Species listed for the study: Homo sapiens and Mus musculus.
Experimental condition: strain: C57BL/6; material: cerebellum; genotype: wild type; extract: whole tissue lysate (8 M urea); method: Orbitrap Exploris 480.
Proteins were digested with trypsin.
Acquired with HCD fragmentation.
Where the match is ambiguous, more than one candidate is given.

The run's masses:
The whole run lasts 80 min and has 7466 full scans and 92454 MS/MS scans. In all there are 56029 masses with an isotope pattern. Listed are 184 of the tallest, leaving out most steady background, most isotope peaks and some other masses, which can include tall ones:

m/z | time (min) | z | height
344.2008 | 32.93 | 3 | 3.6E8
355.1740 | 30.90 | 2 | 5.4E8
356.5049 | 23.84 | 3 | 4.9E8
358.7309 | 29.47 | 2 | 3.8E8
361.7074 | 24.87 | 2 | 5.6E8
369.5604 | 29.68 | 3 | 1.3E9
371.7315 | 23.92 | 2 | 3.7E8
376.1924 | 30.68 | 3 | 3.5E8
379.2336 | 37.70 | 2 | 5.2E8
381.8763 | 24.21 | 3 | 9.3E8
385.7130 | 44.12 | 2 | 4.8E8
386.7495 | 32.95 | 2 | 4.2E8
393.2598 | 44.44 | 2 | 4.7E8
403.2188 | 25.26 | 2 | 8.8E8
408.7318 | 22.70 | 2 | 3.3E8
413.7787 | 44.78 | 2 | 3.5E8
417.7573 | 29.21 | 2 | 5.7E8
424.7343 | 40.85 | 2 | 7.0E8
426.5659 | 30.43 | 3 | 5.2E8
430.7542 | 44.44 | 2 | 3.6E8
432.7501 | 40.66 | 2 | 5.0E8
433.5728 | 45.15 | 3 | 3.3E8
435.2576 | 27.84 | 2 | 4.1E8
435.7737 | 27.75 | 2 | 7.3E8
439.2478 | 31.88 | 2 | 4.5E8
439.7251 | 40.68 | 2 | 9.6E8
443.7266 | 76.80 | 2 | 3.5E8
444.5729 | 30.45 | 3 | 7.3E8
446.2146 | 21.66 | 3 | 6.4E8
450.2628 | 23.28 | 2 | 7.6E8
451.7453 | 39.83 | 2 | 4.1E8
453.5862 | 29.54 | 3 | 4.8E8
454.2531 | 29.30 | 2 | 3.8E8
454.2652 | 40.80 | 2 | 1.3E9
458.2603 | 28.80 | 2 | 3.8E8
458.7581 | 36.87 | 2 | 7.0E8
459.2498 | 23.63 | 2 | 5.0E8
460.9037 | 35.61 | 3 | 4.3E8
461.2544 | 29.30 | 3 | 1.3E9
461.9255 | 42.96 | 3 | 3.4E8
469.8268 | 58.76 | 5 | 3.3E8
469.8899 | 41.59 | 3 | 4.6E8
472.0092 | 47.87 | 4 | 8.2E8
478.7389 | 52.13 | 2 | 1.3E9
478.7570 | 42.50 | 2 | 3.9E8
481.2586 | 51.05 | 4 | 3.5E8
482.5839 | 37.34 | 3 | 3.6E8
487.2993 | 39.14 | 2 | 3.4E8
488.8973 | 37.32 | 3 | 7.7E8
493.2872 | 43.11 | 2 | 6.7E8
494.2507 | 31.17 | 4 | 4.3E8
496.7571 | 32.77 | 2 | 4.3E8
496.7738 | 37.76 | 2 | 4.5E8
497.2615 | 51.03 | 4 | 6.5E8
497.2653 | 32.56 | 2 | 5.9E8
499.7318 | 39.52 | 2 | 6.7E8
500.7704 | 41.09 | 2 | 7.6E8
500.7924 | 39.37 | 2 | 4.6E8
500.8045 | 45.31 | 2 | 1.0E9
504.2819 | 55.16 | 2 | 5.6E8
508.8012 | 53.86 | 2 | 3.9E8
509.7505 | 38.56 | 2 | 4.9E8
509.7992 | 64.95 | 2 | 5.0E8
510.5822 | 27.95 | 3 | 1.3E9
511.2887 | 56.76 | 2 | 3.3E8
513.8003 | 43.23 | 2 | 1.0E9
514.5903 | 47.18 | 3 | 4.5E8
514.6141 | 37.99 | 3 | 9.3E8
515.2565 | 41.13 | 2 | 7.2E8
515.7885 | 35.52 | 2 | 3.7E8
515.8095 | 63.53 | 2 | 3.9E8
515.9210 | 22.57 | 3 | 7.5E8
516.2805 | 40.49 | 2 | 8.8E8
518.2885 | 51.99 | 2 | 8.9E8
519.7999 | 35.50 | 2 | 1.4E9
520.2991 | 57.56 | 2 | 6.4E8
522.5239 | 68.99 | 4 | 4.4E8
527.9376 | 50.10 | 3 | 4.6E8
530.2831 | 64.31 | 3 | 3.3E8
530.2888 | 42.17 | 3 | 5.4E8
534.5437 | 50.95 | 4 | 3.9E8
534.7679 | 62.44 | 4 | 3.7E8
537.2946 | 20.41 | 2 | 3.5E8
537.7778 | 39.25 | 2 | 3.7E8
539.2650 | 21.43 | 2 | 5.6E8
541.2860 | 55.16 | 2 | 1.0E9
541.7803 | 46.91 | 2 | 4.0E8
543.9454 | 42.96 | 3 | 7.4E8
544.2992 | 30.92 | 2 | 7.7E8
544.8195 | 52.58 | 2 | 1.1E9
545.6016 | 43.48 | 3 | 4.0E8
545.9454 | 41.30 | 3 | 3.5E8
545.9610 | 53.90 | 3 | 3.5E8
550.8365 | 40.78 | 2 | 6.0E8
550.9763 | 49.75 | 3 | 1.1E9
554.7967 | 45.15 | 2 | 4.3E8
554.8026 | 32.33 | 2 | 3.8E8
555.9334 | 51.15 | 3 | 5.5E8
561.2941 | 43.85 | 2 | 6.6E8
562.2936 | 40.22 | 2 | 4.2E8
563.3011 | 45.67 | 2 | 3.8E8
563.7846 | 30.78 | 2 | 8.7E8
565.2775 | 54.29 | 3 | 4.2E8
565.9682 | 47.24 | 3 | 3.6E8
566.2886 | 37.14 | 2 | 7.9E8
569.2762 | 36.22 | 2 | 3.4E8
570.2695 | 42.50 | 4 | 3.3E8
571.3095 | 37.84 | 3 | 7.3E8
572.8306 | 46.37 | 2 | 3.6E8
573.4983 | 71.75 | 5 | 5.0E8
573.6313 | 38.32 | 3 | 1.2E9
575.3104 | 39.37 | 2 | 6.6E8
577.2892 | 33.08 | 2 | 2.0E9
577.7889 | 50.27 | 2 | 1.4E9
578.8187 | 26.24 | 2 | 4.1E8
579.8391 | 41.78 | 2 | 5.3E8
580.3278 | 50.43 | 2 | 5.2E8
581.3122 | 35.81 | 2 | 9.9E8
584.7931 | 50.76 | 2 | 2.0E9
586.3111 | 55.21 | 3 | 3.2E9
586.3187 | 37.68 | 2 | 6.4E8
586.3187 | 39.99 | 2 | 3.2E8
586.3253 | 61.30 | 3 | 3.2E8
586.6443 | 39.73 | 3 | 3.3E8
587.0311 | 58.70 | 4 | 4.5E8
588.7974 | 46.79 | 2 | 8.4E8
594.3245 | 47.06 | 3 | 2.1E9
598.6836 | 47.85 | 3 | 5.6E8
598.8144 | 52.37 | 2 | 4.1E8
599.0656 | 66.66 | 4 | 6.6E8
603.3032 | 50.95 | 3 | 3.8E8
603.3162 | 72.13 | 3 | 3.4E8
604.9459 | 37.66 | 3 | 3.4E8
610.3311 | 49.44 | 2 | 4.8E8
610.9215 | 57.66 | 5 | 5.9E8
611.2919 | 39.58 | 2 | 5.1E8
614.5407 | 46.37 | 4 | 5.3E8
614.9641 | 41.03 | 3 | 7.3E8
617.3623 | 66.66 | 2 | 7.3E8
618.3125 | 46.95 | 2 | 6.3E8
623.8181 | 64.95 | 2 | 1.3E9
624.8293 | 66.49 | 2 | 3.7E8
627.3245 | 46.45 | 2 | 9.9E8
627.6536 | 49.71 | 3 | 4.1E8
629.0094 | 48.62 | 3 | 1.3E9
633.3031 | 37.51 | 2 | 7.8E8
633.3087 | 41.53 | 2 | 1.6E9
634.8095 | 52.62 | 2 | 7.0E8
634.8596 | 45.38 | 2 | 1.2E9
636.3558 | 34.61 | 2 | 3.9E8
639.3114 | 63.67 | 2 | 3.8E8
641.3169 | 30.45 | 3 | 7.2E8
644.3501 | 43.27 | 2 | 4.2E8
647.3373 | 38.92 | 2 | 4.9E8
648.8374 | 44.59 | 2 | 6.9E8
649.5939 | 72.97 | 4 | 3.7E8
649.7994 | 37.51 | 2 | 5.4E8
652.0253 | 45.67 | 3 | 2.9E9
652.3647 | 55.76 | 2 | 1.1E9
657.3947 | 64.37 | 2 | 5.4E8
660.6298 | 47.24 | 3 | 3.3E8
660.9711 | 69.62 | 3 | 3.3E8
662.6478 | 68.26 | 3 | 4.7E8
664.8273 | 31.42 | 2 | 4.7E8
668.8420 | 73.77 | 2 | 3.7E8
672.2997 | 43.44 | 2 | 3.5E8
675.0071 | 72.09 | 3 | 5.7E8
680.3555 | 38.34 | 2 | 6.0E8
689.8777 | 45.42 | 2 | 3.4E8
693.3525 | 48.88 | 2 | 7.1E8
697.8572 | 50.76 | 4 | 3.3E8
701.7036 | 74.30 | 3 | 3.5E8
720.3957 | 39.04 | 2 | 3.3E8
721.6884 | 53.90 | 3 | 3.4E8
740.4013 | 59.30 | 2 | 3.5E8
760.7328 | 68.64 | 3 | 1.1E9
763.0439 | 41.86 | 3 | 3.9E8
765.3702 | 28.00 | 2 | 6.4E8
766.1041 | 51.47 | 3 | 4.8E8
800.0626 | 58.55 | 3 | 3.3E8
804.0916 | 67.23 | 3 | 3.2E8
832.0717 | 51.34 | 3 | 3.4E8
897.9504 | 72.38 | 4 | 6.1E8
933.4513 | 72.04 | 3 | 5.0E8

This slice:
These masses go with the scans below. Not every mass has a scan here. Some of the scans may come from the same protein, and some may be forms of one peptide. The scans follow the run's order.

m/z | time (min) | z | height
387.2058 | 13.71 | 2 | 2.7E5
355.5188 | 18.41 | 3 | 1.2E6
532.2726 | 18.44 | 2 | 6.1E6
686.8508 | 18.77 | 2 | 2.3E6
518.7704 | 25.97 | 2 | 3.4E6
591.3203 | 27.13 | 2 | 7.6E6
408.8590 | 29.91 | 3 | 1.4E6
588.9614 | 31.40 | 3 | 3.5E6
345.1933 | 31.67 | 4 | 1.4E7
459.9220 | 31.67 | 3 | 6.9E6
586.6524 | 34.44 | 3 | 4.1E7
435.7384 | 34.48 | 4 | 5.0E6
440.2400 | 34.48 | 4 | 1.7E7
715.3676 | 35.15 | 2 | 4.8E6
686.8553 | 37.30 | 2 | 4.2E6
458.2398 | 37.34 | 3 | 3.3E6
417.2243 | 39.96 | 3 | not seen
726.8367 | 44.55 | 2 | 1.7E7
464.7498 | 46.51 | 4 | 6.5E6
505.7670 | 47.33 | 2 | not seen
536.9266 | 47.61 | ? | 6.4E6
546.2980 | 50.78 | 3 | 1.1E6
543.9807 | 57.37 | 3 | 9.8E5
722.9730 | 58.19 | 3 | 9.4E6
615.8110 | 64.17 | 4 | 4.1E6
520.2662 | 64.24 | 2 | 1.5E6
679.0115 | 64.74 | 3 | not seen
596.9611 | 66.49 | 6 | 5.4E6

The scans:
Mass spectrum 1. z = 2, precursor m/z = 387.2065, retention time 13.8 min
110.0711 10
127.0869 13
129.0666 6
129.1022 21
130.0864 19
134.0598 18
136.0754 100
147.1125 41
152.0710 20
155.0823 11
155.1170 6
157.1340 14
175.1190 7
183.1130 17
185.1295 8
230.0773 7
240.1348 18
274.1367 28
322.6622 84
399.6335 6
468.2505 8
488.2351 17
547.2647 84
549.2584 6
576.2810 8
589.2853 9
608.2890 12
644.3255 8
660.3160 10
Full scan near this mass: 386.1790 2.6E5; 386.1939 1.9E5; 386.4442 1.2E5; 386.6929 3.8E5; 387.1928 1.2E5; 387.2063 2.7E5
Peptide: LATPEDK
Match confidence: 85%
Peak labels: y1-H2O (129.1022), y1-NH3 (130.0864), y1 (147.1125), a2 (157.1340), b2 (185.1295), y4 (488.2351), y5 (589.2853), y6 (660.3160)

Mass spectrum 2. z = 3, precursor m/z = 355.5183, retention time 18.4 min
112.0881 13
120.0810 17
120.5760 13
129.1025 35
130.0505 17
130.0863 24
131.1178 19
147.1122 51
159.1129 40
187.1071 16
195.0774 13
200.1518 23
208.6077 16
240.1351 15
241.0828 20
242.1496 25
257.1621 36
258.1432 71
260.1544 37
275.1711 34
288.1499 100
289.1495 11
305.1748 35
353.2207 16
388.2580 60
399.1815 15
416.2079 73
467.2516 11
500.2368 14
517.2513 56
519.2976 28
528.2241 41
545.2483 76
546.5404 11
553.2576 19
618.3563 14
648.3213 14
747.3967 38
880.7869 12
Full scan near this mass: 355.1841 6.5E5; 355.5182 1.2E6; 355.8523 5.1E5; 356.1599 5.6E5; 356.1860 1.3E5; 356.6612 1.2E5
Peptide: RMQEMLQK picked at isotope +1
Match confidence: 99%
Peak labels: imm. R-NH3 (112.0881), y1-H2O (129.1025), y1-NH3 (130.0863), y1 (147.1122), b3 2+ (208.6077), LQ internal (242.1496), y2-H2O (257.1621), y2-NH3 (258.1432), y4 2+ (260.1544), y2 (275.1711), b2 (288.1499), y3 (388.2580), b3-NH3 (399.1815), b3 (416.2079), y4 (519.2976), b4-NH3 (528.2241), b4 (545.2483)

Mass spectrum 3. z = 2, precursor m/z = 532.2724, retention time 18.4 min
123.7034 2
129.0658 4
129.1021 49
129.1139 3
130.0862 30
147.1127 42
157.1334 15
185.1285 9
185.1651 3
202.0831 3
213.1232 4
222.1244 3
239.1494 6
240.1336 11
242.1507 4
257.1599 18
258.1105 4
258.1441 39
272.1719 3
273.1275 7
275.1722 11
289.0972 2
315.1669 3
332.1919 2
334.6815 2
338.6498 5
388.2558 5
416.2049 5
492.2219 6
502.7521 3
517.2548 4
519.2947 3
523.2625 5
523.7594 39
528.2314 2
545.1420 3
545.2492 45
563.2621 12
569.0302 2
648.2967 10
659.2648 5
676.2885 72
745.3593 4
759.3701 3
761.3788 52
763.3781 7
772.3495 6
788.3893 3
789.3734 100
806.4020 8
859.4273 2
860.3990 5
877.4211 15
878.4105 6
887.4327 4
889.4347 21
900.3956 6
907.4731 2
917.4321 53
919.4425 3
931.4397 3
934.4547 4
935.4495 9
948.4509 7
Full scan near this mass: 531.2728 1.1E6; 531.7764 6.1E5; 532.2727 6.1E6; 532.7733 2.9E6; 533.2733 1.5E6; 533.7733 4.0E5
Peptide: RMQEMLQK
Match confidence: 98%
Peak labels: y1-H2O (129.1021), a1 (129.1139), y1-NH3 (130.0862), y1 (147.1127), LQ internal (242.1507), y2-H2O (257.1599), QE internal (258.1105), y2-NH3 (258.1441), b4 2+ (273.1275), y2 (275.1722), b5 2+ (338.6498), y3 (388.2558), b3 (416.2049), a4 (517.2548), y4 (519.2947), prec-H2O 2+ (523.2625), prec-NH3 2+ (523.7594), b4 (545.2492), a5 (648.2967), b5-NH3 (659.2648), b5 (676.2885), y6-NH3 (759.3701), a6 (761.3788), b6-NH3 (772.3495), b6 (789.3734), y7-H2O (889.4347), b7 (917.4321)

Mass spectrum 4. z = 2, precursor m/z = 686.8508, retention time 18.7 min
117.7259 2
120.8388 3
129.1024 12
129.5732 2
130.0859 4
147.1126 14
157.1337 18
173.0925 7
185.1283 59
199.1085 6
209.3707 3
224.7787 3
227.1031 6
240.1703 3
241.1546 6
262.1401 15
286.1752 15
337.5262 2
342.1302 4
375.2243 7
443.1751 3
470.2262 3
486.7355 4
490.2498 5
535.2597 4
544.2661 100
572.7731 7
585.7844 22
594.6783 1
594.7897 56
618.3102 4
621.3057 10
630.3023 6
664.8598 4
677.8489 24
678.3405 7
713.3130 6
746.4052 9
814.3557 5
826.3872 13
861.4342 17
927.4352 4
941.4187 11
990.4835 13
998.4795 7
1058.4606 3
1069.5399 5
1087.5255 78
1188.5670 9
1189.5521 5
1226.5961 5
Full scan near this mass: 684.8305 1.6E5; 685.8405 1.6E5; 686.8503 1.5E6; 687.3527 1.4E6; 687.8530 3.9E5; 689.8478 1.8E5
Against scan 1, the neutral mass is about 599.29 Da heavier. The peaks in common include that scan's b2 and y1. Moved by the same mass: that scan's y4 to 1087.5255 (y9 here), y5 to 1188.5670 (y10 here).
Peptide: LATPEDKQDIDK
Match confidence: 99%
Peak labels: y1-H2O (129.1024), y1-NH3 (130.0859), y1 (147.1126), a2 (157.1337), AT internal (173.0925), b2 (185.1283), TP internal (199.1085), PE internal (227.1031), y2 (262.1401), b3 (286.1752), PED internal (342.1302), y3 (375.2243), TPED internal (443.1751), PEDK internal (470.2262), y8-H2O 2+ (486.7355), y4 (490.2498), y9-H2O 2+ (535.2597), y9 2+ (544.2661), y10-H2O 2+ (585.7844), y10 2+ (594.7897), y5 (618.3102), y11-H2O 2+ (621.3057), y11 2+ (630.3023), prec-H2O 2+ (677.8489), prec-NH3 2+ (678.3405), PEDKQD internal (713.3130), y6 (746.4052), y7 (861.4342), y8 (990.4835), b9 (998.4795), y9 (1087.5255), y10 (1188.5670), b11 (1226.5961)

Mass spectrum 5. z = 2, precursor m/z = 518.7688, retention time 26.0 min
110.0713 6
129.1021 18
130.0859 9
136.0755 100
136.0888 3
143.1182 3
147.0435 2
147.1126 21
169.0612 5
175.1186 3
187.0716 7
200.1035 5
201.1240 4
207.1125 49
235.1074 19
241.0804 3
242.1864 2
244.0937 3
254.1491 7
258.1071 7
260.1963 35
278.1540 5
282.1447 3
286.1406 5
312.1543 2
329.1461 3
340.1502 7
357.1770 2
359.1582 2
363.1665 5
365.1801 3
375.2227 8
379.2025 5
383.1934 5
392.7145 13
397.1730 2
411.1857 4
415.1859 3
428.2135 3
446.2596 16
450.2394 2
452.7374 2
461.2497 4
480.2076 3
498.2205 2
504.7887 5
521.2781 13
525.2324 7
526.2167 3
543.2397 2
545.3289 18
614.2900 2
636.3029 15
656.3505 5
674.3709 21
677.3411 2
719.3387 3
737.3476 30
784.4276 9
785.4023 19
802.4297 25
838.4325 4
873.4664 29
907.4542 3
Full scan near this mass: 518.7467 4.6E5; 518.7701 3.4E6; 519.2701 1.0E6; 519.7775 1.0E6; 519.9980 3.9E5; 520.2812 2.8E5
Peptide: YAQEVADLK
Match confidence: 99%
Peak labels: y1-H2O (129.1021), y1-NH3 (130.0859), imm. Y (136.0755), y1 (147.1126), AQ internal (200.1035), a2 (207.1125), b2 (235.1074), y2-H2O (242.1864), QE internal (258.1071), y2 (260.1963), VAD internal (286.1406), AQE internal (329.1461), QEV internal (357.1770), b3 (363.1665), y3 (375.2227), y7-H2O 2+ (392.7145), AQEV internal (428.2135), y4 (446.2596), y5 (545.3289), y6 (674.3709), y7-NH3 (785.4023), y7 (802.4297), y8 (873.4664)
Another precursor seems to contribute: EGITDAATMK, 2+, precursor 518.75. Ions: b2 (187.0716), y2 (278.1540), y3 (379.2025), y4 (450.2394), y5 (521.2781), y6 (636.3029), y7 (737.3476), y9 (907.4542)

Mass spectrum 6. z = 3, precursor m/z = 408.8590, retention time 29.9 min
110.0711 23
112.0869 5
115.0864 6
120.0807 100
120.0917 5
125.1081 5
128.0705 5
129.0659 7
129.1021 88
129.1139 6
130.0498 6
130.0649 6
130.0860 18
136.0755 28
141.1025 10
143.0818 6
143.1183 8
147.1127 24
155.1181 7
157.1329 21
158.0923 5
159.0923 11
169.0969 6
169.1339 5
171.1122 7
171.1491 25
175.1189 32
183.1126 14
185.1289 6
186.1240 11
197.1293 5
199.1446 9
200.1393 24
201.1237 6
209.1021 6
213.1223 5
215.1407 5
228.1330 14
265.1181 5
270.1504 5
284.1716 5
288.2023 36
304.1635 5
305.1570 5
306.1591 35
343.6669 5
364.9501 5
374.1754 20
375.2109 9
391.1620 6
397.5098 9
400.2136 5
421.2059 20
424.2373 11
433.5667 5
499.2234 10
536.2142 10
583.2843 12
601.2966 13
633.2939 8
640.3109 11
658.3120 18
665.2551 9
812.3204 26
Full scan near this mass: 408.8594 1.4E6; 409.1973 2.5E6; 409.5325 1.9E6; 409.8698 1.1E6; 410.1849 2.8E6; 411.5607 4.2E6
Peptide: NLGKFEDDMR
Match confidence: 99%
Peak labels: imm. R-NH3 (112.0869), imm. F (120.0807), imm. R (129.1139), y1-NH3 (158.0923), y1 (175.1189), a2 (200.1393), b2 (228.1330), y2 (306.1591), y8 2+ (499.2234), y4 (536.2142), y5 (665.2551), y6 (812.3204)

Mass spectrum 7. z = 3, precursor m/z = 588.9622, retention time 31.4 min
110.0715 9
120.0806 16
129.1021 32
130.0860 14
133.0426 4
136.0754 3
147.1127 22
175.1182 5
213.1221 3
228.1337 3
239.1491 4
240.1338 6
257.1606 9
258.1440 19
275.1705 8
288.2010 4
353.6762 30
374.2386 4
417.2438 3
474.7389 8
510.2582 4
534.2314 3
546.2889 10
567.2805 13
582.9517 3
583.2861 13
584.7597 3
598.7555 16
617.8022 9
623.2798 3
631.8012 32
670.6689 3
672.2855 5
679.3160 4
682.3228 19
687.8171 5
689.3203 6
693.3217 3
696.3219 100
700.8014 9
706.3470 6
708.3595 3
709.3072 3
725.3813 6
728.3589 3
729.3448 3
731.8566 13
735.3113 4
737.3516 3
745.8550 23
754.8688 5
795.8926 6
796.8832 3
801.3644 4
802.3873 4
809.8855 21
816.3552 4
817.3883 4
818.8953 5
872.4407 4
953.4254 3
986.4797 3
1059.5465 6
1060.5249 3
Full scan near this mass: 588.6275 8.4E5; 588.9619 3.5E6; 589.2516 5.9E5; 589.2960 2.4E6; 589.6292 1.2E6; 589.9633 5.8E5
Peptide: RRMFDLEANEEVQK
Match confidence: 99%
Peak labels: imm. F (120.0806), y1-H2O (129.1021), y1-NH3 (130.0860), y1 (147.1127), VQ internal (228.1337), y2-H2O (257.1606), y2-NH3 (258.1440), y2 (275.1705), b5 2+ (353.6762), y3 (374.2386), b7 2+ (474.7389), b8 2+ (510.2582), b9 2+ (567.2805), prec-H2O 3+ (582.9517), prec-NH3 3+ (583.2861), b10 2+ (631.8012), b5-NH3 (689.3203), b11 2+ (696.3219), b5 (706.3470), y6-H2O (728.3589), y6-NH3 (729.3448), b12 2+ (745.8550), b13-NH3 2+ (801.3644), b13 2+ (809.8855)

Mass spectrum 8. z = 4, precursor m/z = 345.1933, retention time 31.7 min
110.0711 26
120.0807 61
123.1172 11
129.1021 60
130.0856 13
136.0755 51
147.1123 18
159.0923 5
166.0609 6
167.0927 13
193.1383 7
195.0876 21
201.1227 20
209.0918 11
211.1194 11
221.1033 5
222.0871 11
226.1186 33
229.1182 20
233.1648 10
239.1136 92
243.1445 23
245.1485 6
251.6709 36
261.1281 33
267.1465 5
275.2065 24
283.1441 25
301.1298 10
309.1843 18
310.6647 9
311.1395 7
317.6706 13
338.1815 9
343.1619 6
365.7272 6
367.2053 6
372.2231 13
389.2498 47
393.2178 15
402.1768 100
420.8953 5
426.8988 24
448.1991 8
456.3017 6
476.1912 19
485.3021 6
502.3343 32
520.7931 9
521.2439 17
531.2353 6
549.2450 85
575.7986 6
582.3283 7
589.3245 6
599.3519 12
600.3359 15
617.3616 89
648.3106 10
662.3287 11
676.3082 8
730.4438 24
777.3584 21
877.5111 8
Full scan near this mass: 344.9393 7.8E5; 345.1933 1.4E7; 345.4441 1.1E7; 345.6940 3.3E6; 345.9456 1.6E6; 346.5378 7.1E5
Peptide: VTHYFIDLNKK
Match confidence: 99%
Peak labels: imm. H (110.0711), imm. F (120.0807), y1-H2O (129.1021), y1-NH3 (130.0856), imm. Y (136.0755), y1 (147.1123), b2 (201.1227), TH-CO internal (211.1194), TH-H2O internal (221.1033), ID internal (229.1182), TH internal (239.1136), NK internal (243.1445), y4 2+ (251.6709), y2 (275.2065), YF-CO internal (283.1441), HY internal (301.1298), y5 2+ (309.1843), YF internal (311.1395), b3 (338.1815), DLN internal (343.1619), y6 2+ (365.7272), y3-NH3 (372.2231), y3 (389.2498), y9 3+ (393.2178), THY internal (402.1768), y10 3+ (426.8988), HYF internal (448.1991), y4-NH3 (485.3021), y4 (502.3343), y8 2+ (520.7931), THYF internal (549.2450), y9 2+ (589.3245), y5-H2O (599.3519), y5-NH3 (600.3359), y5 (617.3616), b5 (648.3106), y6 (730.4438), y7 (877.5111)

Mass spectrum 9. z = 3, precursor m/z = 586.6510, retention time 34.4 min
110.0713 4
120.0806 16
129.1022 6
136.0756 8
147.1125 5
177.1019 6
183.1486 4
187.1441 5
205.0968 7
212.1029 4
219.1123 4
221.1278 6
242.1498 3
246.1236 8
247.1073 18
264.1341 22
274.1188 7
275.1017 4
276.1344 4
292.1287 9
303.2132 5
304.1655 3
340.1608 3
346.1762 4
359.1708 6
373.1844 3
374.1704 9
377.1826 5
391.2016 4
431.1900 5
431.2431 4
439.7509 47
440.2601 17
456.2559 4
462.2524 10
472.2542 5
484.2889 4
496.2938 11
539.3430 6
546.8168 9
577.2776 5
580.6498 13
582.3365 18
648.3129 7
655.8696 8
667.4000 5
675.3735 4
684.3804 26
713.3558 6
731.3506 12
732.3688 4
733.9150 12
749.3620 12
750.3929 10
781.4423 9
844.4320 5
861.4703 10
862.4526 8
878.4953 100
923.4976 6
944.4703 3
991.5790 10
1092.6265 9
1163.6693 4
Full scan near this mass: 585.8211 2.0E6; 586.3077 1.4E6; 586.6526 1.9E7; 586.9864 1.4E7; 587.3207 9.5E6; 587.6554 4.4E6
Peptide: QYVGFATLPNQVHRK
Match confidence: 99%
Peak labels: imm. H (110.0713), imm. F (120.0806), y1-H2O (129.1022), imm. Y (136.0756), y1 (147.1125), GF-CO internal (177.1019), GF internal (205.0968), PN internal (212.1029), FA internal (219.1123), a2 (264.1341), b2-H2O (274.1188), b2-NH3 (275.1017), GFA internal (276.1344), b2 (292.1287), y2 (303.2132), VGF internal (304.1655), PNQ internal (340.1608), b3-H2O (373.1844), b3-NH3 (374.1704), GFAT internal (377.1826), b3 (391.2016), b4-NH3 (431.1900), y7 2+ (439.7509), y8 2+ (496.2938), y4 (539.3430), y9 2+ (546.8168), b5-H2O (577.2776), prec-H2O 3+ (580.6498), y10 2+ (582.3365), b6-H2O (648.3129), y11 2+ (655.8696), y5 (667.4000), y12-H2O 2+ (675.3735), y12 2+ (684.3804), y13 2+ (733.9150), b7-H2O (749.3620), y6 (781.4423), y7-NH3 (861.4703), b8-H2O (862.4526), y7 (878.4953), y8 (991.5790), y9 (1092.6265), y10 (1163.6693)

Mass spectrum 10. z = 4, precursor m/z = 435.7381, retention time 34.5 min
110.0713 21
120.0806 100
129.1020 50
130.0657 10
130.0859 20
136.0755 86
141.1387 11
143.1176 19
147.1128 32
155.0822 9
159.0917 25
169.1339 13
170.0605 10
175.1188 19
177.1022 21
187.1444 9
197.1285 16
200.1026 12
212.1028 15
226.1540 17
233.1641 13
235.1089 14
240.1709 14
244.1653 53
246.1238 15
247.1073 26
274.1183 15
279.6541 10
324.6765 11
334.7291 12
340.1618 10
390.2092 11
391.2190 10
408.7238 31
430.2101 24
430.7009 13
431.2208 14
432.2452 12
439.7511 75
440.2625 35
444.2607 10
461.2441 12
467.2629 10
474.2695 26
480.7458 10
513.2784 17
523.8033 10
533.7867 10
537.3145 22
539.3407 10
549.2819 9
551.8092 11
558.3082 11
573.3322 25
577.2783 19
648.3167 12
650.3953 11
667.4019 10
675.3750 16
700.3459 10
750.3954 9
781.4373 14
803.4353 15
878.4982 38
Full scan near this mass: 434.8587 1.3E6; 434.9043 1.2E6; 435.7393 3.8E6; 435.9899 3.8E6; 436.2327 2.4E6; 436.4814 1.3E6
Relative to scan 9, this peptide measures about 18.01 Da lighter. Shared peaks include scan 9's y1, y4, y5, y6, y7 and y7 2+. Moved by the same mass, divided by the ion's charge: that scan's y10 2+ to 573.3322, y12 2+ to 675.3750.
Peptide: QYVGFAT(-18.01)LPNQVHRK
Match confidence: 85%
Peak labels: imm. H (110.0713), imm. F (120.0806), y1-H2O (129.1020), y1-NH3 (130.0859), imm. Y (136.0755), y1 (147.1128), AT(-18.01) internal (155.0822), T(-18.01)L-CO internal (169.1339), T(-18.01)L internal (197.1285), PN internal (212.1028), b2-H2O (274.1183), PNQ internal (340.1618), y6 2+ (391.2190), b4-H2O (430.2101), y7 2+ (439.7511), y4 (539.3407), y10 2+ (573.3322), b5-H2O (577.2783), b6-H2O (648.3167), y5 (667.4019), y12 2+ (675.3750), y6 (781.4373), y7 (878.4982)

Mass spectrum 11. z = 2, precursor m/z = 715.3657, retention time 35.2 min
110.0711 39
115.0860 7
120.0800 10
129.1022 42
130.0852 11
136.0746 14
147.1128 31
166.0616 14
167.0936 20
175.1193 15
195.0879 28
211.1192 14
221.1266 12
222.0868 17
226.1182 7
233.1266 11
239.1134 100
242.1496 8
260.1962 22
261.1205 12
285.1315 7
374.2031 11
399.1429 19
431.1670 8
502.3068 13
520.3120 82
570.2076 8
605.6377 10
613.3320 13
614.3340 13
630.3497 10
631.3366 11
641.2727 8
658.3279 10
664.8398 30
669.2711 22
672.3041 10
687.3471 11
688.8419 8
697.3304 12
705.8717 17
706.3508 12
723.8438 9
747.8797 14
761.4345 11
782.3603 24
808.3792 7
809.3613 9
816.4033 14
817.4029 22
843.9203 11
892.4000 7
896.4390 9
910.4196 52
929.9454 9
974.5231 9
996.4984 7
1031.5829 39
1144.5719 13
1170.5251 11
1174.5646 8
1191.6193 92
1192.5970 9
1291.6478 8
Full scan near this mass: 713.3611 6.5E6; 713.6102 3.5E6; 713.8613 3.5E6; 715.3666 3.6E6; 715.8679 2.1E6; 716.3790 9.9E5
Peptide: THC(+57.02)GNVLQPYLK
Match confidence: 99%
Peak labels: imm. H (110.0711), y1-H2O (129.1022), y1-NH3 (130.0852), imm. Y (136.0746), y1 (147.1128), a2 (211.1192), QP internal (226.1182), PY-CO internal (233.1266), b2 (239.1134), LQ internal (242.1496), y2 (260.1962), PY internal (261.1205), b3 (399.1429), C(+57.02)GNV internal (431.1670), y4 (520.3120), b5 (570.2076), y5-NH3 (631.3366), y11 2+ (664.8398), b6 (669.2711), prec-H2O 2+ (706.3508), b7 (782.3603), b8-H2O (892.4000), b8 (910.4196), y9 (1031.5829), b10 (1170.5251), y10 (1191.6193)

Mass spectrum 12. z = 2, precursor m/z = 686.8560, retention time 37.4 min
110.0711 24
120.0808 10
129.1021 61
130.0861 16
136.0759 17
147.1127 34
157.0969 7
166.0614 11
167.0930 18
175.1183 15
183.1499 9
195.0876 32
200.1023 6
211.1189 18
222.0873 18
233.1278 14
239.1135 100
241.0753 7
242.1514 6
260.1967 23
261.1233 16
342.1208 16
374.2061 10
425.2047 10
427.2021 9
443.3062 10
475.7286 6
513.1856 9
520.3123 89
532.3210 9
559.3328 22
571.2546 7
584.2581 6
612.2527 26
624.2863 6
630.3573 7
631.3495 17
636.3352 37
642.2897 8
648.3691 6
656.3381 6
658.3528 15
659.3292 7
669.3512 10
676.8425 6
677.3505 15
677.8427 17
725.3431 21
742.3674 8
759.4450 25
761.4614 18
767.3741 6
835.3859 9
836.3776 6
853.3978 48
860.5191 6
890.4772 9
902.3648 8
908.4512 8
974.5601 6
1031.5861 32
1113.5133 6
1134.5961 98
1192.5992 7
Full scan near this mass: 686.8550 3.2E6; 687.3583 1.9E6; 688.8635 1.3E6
Relative to scan 11, the neutral mass is about 57.02 Da lighter. Shared peaks include that scan's b2, y1, y2, y4 and y9. Shifted by that mass: scan 11's b3 to 342.1208, b5 to 513.1856, b6 to 612.2527, b7 to 725.3431, b8 to 853.3978.
Peptide: THCGNVLQPYLK
Match confidence: 99%
Peak labels: imm. H (110.0711), y1-H2O (129.1021), y1-NH3 (130.0861), imm. Y (136.0759), y1 (147.1127), a2 (211.1189), PY-CO internal (233.1278), b2 (239.1135), HC internal (241.0753), LQ internal (242.1514), y2 (260.1967), PY internal (261.1233), b3 (342.1208), PYL internal (374.2061), b8 2+ (427.2021), b9 2+ (475.7286), b5 (513.1856), y4 (520.3123), a6 (584.2581), b6 (612.2527), y5-NH3 (631.3495), y11 2+ (636.3352), y5 (648.3691), prec-H2O 2+ (677.8427), b7 (725.3431), y6 (761.4614), b8-H2O (835.3859), b8-NH3 (836.3776), b8 (853.3978), y7 (860.5191), y8 (974.5601), y9 (1031.5861), b10 (1113.5133), y10 (1134.5961)

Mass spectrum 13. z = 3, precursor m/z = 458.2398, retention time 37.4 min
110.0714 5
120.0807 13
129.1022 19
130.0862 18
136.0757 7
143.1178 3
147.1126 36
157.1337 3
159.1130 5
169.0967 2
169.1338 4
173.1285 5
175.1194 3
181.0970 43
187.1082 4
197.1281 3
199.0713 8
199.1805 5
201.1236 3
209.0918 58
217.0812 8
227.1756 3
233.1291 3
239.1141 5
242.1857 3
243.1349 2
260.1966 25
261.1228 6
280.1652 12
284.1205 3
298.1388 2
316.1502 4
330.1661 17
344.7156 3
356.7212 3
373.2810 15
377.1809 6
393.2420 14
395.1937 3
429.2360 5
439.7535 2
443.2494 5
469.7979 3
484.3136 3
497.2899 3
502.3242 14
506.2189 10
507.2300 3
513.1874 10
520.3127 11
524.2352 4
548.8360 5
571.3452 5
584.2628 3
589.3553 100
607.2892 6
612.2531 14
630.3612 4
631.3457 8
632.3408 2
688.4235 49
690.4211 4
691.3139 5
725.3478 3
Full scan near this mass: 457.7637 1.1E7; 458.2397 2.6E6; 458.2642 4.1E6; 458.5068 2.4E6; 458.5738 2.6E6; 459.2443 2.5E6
Same neutral mass as scan 12, at another charge and at about the same time. The peaks in common include scan 12's b2, b5, b6, y1, y2 and y4.
Peptide: THCGNVLQPYLK
Match confidence: 99%
Peak labels: imm. H (110.0714), y1-H2O (129.1022), y1-NH3 (130.0862), imm. Y (136.0757), y1 (147.1126), b2 (239.1141), y2-H2O (242.1857), y2 (260.1966), b5 (513.1874), y4 (520.3127), a6 (584.2628), b6 (612.2531), y5-NH3 (631.3457)

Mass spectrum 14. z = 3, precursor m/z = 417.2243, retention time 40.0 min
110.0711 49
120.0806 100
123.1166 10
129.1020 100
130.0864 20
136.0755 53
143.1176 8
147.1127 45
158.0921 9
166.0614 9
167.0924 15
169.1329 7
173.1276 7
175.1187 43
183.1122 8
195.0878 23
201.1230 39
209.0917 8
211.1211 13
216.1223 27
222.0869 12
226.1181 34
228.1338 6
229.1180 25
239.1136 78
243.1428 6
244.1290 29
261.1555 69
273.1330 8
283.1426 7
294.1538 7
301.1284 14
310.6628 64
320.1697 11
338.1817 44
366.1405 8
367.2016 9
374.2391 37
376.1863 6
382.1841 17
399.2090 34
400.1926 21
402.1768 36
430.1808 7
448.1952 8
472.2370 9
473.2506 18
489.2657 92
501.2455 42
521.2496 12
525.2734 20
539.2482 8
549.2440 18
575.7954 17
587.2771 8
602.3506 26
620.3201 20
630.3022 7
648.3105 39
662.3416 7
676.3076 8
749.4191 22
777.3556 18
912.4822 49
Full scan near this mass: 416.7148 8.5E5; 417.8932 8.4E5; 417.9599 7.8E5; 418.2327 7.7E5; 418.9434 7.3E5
Compared with scan 8, this peptide measures about 128.09 Da lighter. Recurring here: scan 8's b2, b3, b5 and y1. Shifted by that mass: scan 8's y3 to 261.1555 (y2 here), y4 to 374.2391 (y3 here), y5 to 489.2657 (y4 here), y6 to 602.3506 (y5 here), y7 to 749.4191 (y6 here).
Peptide: VTHYFIDLNK
Match confidence: 99%
Peak labels: imm. H (110.0711), imm. F (120.0806), y1-H2O (129.1020), y1-NH3 (130.0864), imm. Y (136.0755), y1 (147.1127), a2 (173.1276), b2-H2O (183.1122), b2 (201.1230), LN internal (228.1338), ID internal (229.1180), TH internal (239.1136), y2-H2O (243.1428), y2-NH3 (244.1290), y2 (261.1555), HY-CO internal (273.1330), HY internal (301.1284), b3-H2O (320.1697), b3 (338.1817), y3 (374.2391), FID internal (376.1863), THY internal (402.1768), HYF internal (448.1952), y4-NH3 (472.2370), a4 (473.2506), y4 (489.2657), b4 (501.2455), y8 2+ (525.2734), YFID internal (539.2482), THYF internal (549.2440), y9 2+ (575.7954), y5 (602.3506), a5 (620.3201), b5-H2O (630.3022), b5 (648.3105), y6 (749.4191), y7 (912.4822)

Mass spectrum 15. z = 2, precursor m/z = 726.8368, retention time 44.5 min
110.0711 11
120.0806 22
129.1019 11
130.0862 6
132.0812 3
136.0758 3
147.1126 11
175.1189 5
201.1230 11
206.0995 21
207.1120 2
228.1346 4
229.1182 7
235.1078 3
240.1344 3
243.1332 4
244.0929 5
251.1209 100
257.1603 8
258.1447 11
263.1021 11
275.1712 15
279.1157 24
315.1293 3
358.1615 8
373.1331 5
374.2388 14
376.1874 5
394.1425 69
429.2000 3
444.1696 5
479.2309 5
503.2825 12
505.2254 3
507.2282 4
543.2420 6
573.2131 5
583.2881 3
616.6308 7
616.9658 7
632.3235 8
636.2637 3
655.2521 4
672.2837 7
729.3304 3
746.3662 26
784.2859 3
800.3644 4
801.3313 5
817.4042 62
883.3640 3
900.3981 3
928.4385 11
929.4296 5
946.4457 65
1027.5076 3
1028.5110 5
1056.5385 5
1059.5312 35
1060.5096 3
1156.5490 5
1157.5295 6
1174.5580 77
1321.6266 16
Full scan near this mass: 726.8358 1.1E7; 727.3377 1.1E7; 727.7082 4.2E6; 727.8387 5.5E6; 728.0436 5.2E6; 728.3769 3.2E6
Against scan 7, the neutral mass is about 312.21 Da lighter. Shared peaks include scan 7's y1, y2 and y3. Moved by the same mass: scan 7's b5 to 394.1425 (b3 here).
Peptide: MFDLEANEEVQK
Match confidence: 99%
Peak labels: imm. F (120.0806), y1-H2O (129.1019), y1-NH3 (130.0862), y1 (147.1126), DL-CO internal (201.1230), VQ internal (228.1346), DL internal (229.1182), FD-CO internal (235.1078), LE internal (243.1332), NE internal (244.0929), a2 (251.1209), y2-H2O (257.1603), y2-NH3 (258.1447), FD internal (263.1021), y2 (275.1712), b2 (279.1157), EAN internal (315.1293), DLE internal (358.1615), NEE internal (373.1331), y3 (374.2388), FDL internal (376.1874), b3 (394.1425), DLEA internal (429.2000), EANE internal (444.1696), a4 (479.2309), y4 (503.2825), FDLE internal (505.2254), b4 (507.2282), y5 (632.3235), b5 (636.2637), y6 (746.3662), y7 (817.4042), y8-H2O (928.4385), y8 (946.4457), y9 (1059.5312), y10-H2O (1156.5490), y10-NH3 (1157.5295), y10 (1174.5580), y11 (1321.6266)

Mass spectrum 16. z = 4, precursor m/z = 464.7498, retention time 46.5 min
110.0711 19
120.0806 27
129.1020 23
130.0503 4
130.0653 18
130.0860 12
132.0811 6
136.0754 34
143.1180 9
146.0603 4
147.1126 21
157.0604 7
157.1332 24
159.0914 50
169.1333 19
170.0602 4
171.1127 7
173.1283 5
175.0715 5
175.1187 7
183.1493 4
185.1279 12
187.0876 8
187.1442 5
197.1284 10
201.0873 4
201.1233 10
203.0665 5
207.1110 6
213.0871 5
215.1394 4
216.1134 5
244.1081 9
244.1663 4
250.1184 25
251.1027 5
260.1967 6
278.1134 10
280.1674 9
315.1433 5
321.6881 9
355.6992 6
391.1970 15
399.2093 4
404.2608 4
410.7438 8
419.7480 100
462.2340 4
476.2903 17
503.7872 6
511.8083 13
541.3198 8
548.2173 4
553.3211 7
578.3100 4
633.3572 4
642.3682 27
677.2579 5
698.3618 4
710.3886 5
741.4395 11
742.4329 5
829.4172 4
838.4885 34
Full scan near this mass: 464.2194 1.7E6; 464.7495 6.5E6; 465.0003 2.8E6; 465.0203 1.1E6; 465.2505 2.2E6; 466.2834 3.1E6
Peptide: NYLAEGWALPVTHTRK
Match confidence: 99%
Peak labels: imm. H (110.0711), y1-H2O (129.1020), y1-NH3 (130.0860), imm. Y (136.0754), y1 (147.1126), LA-CO internal (157.1332), imm. W (159.0914), PV-CO internal (169.1333), VT-CO internal (173.1283), LA internal (185.1279), PV internal (197.1284), AE internal (201.0873), VT internal (201.1233), GW-CO internal (216.1134), GW internal (244.1081), a2 (250.1184), b2 (278.1134), y7 3+ (280.1674), GWA internal (315.1433), y5 2+ (321.6881), b3 (391.1970), y3 (404.2608), y7-H2O 2+ (410.7438), y7 2+ (419.7480), b4 (462.2340), y8 2+ (476.2903), y9 2+ (511.8083), y4 (541.3198), y11 2+ (633.3572), y5 (642.3682), y6 (741.4395), y7 (838.4885)

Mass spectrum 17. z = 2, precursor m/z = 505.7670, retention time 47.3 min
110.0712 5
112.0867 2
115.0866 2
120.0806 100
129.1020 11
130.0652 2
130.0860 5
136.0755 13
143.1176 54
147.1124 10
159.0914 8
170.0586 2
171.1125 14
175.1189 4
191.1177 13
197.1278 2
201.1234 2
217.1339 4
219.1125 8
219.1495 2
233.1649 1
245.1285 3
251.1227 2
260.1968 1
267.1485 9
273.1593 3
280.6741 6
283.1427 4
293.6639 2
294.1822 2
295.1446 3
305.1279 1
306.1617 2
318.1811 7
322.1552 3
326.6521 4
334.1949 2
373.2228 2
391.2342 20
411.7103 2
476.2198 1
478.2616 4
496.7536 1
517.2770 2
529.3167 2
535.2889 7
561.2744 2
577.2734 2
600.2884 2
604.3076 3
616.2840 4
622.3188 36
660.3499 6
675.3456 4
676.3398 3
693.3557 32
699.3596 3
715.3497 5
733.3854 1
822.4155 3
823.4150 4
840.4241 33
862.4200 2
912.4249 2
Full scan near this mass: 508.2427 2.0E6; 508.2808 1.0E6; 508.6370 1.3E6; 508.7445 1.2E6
Peptide: GIFASGSPFK
Match confidence: 99%
Peak labels: imm. F (120.0806), y1-H2O (129.1020), y1-NH3 (130.0860), a2 (143.1176), y1 (147.1124), b2 (171.1125), FA-CO internal (191.1177), PF-CO internal (217.1339), FA internal (219.1125), PF internal (245.1285), y2 (294.1822), b3 (318.1811), y3-H2O (373.2228), y3 (391.2342), y8-H2O 2+ (411.7103), y4 (478.2616), y5-H2O (517.2770), y5 (535.2889), y6-H2O (604.3076), y6 (622.3188), y7-H2O (675.3456), y7 (693.3557), y8-H2O (822.4155), y8 (840.4241)

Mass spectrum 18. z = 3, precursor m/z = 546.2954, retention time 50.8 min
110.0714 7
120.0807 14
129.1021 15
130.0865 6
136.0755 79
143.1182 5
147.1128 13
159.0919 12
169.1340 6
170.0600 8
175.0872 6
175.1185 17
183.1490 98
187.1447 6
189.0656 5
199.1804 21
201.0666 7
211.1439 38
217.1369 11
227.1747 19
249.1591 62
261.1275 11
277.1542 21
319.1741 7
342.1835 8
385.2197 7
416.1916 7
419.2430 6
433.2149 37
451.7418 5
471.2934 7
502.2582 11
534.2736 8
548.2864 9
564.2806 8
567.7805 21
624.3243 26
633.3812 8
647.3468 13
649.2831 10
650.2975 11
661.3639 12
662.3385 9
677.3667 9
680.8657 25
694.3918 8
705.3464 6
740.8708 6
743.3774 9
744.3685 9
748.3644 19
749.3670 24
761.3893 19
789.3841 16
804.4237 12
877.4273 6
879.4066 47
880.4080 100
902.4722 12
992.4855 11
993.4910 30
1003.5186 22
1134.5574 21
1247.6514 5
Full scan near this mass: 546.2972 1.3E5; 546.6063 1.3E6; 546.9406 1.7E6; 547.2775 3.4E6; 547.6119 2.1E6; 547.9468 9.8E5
Peptide: YIILMTLQDRNEK
Match confidence: 99%
Peak labels: y1-H2O (129.1021), y1-NH3 (130.0865), imm. Y (136.0755), y1 (147.1128), a2 (249.1591), b2 (277.1542), y7 2+ (451.7418), y8 2+ (502.2582), y9 2+ (567.7805), y10 2+ (624.3243), y11 2+ (680.8657), y6 (789.3841), y7 (902.4722), y8 (1003.5186), y9 (1134.5574), y10 (1247.6514)

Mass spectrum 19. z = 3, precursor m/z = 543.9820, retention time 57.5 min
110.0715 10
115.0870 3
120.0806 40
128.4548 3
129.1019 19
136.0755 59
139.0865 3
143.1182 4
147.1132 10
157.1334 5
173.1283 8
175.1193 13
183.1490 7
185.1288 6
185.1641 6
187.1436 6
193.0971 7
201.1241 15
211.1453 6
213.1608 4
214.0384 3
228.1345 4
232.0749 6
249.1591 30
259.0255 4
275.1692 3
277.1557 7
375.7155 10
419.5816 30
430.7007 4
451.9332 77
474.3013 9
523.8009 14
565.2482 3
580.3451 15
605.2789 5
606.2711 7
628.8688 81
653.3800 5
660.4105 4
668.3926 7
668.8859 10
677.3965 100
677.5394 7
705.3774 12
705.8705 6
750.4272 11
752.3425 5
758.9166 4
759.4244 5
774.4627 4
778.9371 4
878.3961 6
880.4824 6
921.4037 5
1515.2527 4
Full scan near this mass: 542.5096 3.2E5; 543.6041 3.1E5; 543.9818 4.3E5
Peptide: LYPPLSTIRDVSLR
Match confidence: 99%
Peak labels: imm. Y (136.0755), LS-CO internal (173.1283), y1 (175.1193), PL-CO internal (183.1490), LS internal (201.1241), PL internal (211.1453), a2 (249.1591), b2 (277.1557), y11 3+ (419.5816), y12 3+ (451.9332), y4 (474.3013), y9 2+ (523.8009), y10 2+ (580.3451), y11 2+ (628.8688), y12-H2O 2+ (668.3926), y12-NH3 2+ (668.8859), y12 2+ (677.3965), y13-NH3 2+ (750.4272), y13 2+ (758.9166), y13 2+ iso1 (759.4244)

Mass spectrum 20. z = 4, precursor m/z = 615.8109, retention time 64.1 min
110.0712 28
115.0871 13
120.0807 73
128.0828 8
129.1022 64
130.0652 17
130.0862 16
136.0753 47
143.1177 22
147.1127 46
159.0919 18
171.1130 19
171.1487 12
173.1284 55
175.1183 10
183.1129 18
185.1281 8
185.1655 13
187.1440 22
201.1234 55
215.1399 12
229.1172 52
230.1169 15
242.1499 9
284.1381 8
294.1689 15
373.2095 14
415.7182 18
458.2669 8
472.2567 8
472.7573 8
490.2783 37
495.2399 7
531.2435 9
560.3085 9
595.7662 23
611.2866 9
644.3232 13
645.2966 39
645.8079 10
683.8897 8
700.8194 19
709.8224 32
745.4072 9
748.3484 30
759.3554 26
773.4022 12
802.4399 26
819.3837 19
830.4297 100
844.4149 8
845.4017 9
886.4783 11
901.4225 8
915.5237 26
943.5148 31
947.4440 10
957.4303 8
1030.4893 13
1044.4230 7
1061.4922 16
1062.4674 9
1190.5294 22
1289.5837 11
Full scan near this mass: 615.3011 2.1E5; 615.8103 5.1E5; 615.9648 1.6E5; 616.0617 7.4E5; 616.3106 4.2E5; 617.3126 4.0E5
Peptide: GRLYPWGIVEVENQAHCDFVK
Match confidence: 99%
Peak labels: imm. H (110.0712), imm. F (120.0807), y1-H2O (129.1022), y1-NH3 (130.0862), imm. Y (136.0753), GI-CO internal (143.1177), y1 (147.1127), imm. W (159.0919), GI internal (171.1130), VE-CO internal (201.1234), VE internal (229.1172), PW internal (284.1381), b5 2+ (294.1689), b7 2+ (415.7182), b8 2+ (472.2567), b8 2+ iso1 (472.7573), b4 (490.2783), y9 2+ (531.2435), y10 2+ (595.7662), y5 (611.2866), y11 2+ (645.2966), y12-H2O 2+ (700.8194), y12 2+ (709.8224), y6 (748.3484), y13 2+ (759.3554), b6 (773.4022), a7 (802.4399), y7 (819.3837), b7 (830.4297), y15 2+ (844.4149), a8 (915.5237), b8 (943.5148), y8 (947.4440), y9 (1061.4922), y10 (1190.5294), y11 (1289.5837)

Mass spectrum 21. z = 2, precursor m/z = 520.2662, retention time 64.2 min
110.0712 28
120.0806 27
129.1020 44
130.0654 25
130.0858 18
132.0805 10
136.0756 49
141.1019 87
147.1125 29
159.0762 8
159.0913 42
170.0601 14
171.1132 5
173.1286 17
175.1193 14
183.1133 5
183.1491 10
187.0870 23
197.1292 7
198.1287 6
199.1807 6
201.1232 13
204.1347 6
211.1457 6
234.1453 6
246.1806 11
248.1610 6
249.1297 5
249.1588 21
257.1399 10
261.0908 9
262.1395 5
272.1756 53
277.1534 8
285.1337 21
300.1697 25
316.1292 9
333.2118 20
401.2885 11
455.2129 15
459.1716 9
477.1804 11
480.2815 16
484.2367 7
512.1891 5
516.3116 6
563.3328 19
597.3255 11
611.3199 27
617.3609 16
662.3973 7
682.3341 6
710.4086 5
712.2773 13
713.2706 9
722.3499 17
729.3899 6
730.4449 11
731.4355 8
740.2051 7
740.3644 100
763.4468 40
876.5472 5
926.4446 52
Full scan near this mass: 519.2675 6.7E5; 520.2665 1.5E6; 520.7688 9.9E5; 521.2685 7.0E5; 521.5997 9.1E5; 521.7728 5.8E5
Peptide: LWEMFSVK
Match confidence: 99%
Peak labels: imm. F (120.0806), y1-H2O (129.1020), y1-NH3 (130.0858), y1 (147.1125), imm. W (159.0913), y2 (246.1806), a2 (272.1756), b2 (300.1697), y3 (333.2118), y7-NH3 2+ (455.2129), y4 (480.2815), y5 (611.3199), y6-H2O (722.3499), y6 (740.3644), y7 (926.4446)

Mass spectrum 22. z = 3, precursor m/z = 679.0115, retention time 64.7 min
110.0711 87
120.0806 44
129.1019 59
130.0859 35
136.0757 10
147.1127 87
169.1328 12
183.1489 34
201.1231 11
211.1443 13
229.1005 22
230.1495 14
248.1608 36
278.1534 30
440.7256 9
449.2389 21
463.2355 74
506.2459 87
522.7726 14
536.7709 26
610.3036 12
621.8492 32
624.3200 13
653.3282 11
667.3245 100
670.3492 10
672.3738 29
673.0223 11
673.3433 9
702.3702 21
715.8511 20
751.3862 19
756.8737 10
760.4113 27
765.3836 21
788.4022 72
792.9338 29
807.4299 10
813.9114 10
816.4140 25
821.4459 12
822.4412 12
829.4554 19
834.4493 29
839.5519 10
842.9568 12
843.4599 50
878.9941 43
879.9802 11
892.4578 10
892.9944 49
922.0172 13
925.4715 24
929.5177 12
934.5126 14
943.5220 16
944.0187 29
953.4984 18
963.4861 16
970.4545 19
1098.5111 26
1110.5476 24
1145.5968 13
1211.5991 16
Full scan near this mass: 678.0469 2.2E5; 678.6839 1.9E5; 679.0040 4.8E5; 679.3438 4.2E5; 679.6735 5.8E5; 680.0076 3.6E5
Peptide: QDRFAGLHFFNPVPMMK
Match confidence: 90%
Peak labels: imm. H (110.0711), imm. F (120.0806), y1-H2O (129.1019), y1-NH3 (130.0859), y1 (147.1127), PM internal (229.1005), y2 (278.1534), b8 2+ (463.2355), y4 (506.2459), b9 2+ (536.7709), b10 2+ (610.3036), b11 2+ (667.3245), y6 (702.3702), b12 2+ (715.8511), b13-NH3 2+ (756.8737), a7 (760.4113), b13 2+ (765.3836), b7 (788.4022), b14 2+ (813.9114), y7 (816.4140), b8 (925.4715), y8 (963.4861), y9 (1110.5476)

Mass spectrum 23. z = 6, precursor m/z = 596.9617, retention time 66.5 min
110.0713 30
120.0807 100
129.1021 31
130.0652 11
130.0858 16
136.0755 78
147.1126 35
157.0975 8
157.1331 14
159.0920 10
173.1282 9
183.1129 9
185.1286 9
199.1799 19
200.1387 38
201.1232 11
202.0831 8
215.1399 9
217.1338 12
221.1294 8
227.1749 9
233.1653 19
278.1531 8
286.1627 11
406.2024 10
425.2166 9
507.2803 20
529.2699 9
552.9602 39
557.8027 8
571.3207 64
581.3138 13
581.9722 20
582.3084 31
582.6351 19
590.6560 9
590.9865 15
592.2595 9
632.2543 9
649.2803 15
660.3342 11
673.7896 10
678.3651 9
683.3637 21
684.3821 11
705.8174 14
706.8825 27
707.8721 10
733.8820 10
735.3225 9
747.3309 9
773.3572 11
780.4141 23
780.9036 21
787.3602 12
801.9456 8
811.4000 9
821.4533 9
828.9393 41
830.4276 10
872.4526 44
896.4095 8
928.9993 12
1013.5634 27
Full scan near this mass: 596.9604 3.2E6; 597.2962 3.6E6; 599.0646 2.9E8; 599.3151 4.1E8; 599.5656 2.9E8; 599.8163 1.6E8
Peptide: NIQDNRVHC(+57.02)C(+57.02)LYFISPFGHGLRPVDVGFMK
Match confidence: 90%
Peak labels: imm. H (110.0713), imm. F (120.0807), y1-H2O (129.1021), y1-NH3 (130.0858), imm. Y (136.0755), y1 (147.1126), VG internal (157.0975), IS-CO internal (173.1282), IS-H2O internal (183.1129), a2 (200.1387), IS internal (201.1232), y2 (278.1531), y3 (425.2166), NRVH internal (507.2803), y15 3+ (552.9602), y5 (581.3138), y16 3+ (581.9722), y16 3+ iso1 (582.3084), b10 2+ (649.2803), y12 2+ (678.3651), b11 2+ (705.8174), y13 2+ (706.8825), y14 2+ (780.4141), b12 2+ (787.3602), y15 2+ (828.9393), y16 2+ (872.4526), y17 2+ (928.9993)

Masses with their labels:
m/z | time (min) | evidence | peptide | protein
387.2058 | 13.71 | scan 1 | LATPEDK | Septin5 (or a close relative)
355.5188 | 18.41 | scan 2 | RMQEMLQK picked at isotope +1 | Septin5
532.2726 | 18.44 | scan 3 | RMQEMLQK | Septin5
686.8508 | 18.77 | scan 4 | LATPEDKQDIDK | Septin5
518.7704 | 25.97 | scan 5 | YAQEVADLK | Clip2
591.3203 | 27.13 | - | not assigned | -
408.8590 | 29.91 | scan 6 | NLGKFEDDMR | Trappc10
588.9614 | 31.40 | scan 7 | RRMFDLEANEEVQK | Dpp6
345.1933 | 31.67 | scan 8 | VTHYFIDLNKK | Phyhip
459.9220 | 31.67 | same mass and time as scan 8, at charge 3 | VTHYFIDLNKK | Phyhip
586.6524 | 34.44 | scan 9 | QYVGFATLPNQVHRK | Septin5
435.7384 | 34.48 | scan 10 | QYVGFAT(-18.01)LPNQVHRK | Septin5
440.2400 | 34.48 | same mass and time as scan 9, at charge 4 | QYVGFATLPNQVHRK | Septin5
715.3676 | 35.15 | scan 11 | THC(+57.02)GNVLQPYLK | Phyhip
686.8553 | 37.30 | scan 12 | THCGNVLQPYLK | Phyhip
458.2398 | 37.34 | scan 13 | THCGNVLQPYLK | Phyhip
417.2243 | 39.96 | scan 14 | VTHYFIDLNK | Phyhip
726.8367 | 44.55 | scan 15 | MFDLEANEEVQK | Dpp6
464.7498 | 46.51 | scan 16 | NYLAEGWALPVTHTRK | Trappc10
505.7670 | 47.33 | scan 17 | GIFASGSPFK | Me3
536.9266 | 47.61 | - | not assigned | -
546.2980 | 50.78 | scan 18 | YIILMTLQDRNEK | Me3
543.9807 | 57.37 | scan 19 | LYPPLSTIRDVSLR | Me3
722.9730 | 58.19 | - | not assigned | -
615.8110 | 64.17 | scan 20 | GRLYPWGIVEVENQAHCDFVK | Septin5
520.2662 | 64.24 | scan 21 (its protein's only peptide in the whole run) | LWEMFSVK | Kctd12b (rests on one peptide)
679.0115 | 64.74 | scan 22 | QDRFAGLHFFNPVPMMK | Hadh
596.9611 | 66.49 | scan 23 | NIQDNRVHC(+57.02)C(+57.02)LYFISPFGHGLRPVDVGFMK | Septin5

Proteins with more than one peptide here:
- Scans 1, 2, 3, 4, 9, 10, 20 and 23: 6 peptides of Septin-5 (Septin5, Q9Z2Q6). These scans cover residues 11-37, 147-176, 262-282 and 354-361 of its 369 residues. 1 of the peptides could also come from a close relative.
- Scans 6 and 16: 2 peptides of Trafficking protein particle complex subunit 10 (Trappc10, Q3TLI0). These scans cover residues 197-206 and 508-523 of its 1258 residues.
- Scans 7 and 15: 2 peptides of A-type potassium channel modulatory protein DPP6 (Dpp6, Q9Z218). These scans cover residues 510-523 of its 804 residues.
- Scans 8, 11, 12, 13 and 14: 3 peptides of Phytanoyl-CoA hydroxylase-interacting protein (Phyhip, Q8K0S0). These scans cover residues 34-44 and 154-165 of its 330 residues.
- Scans 17, 18 and 19: 3 peptides of NADP-dependent malic enzyme, mitochondrial (Me3, Q8BMF3). These scans cover residues 107-119, 463-472 and 534-547 of its 604 residues.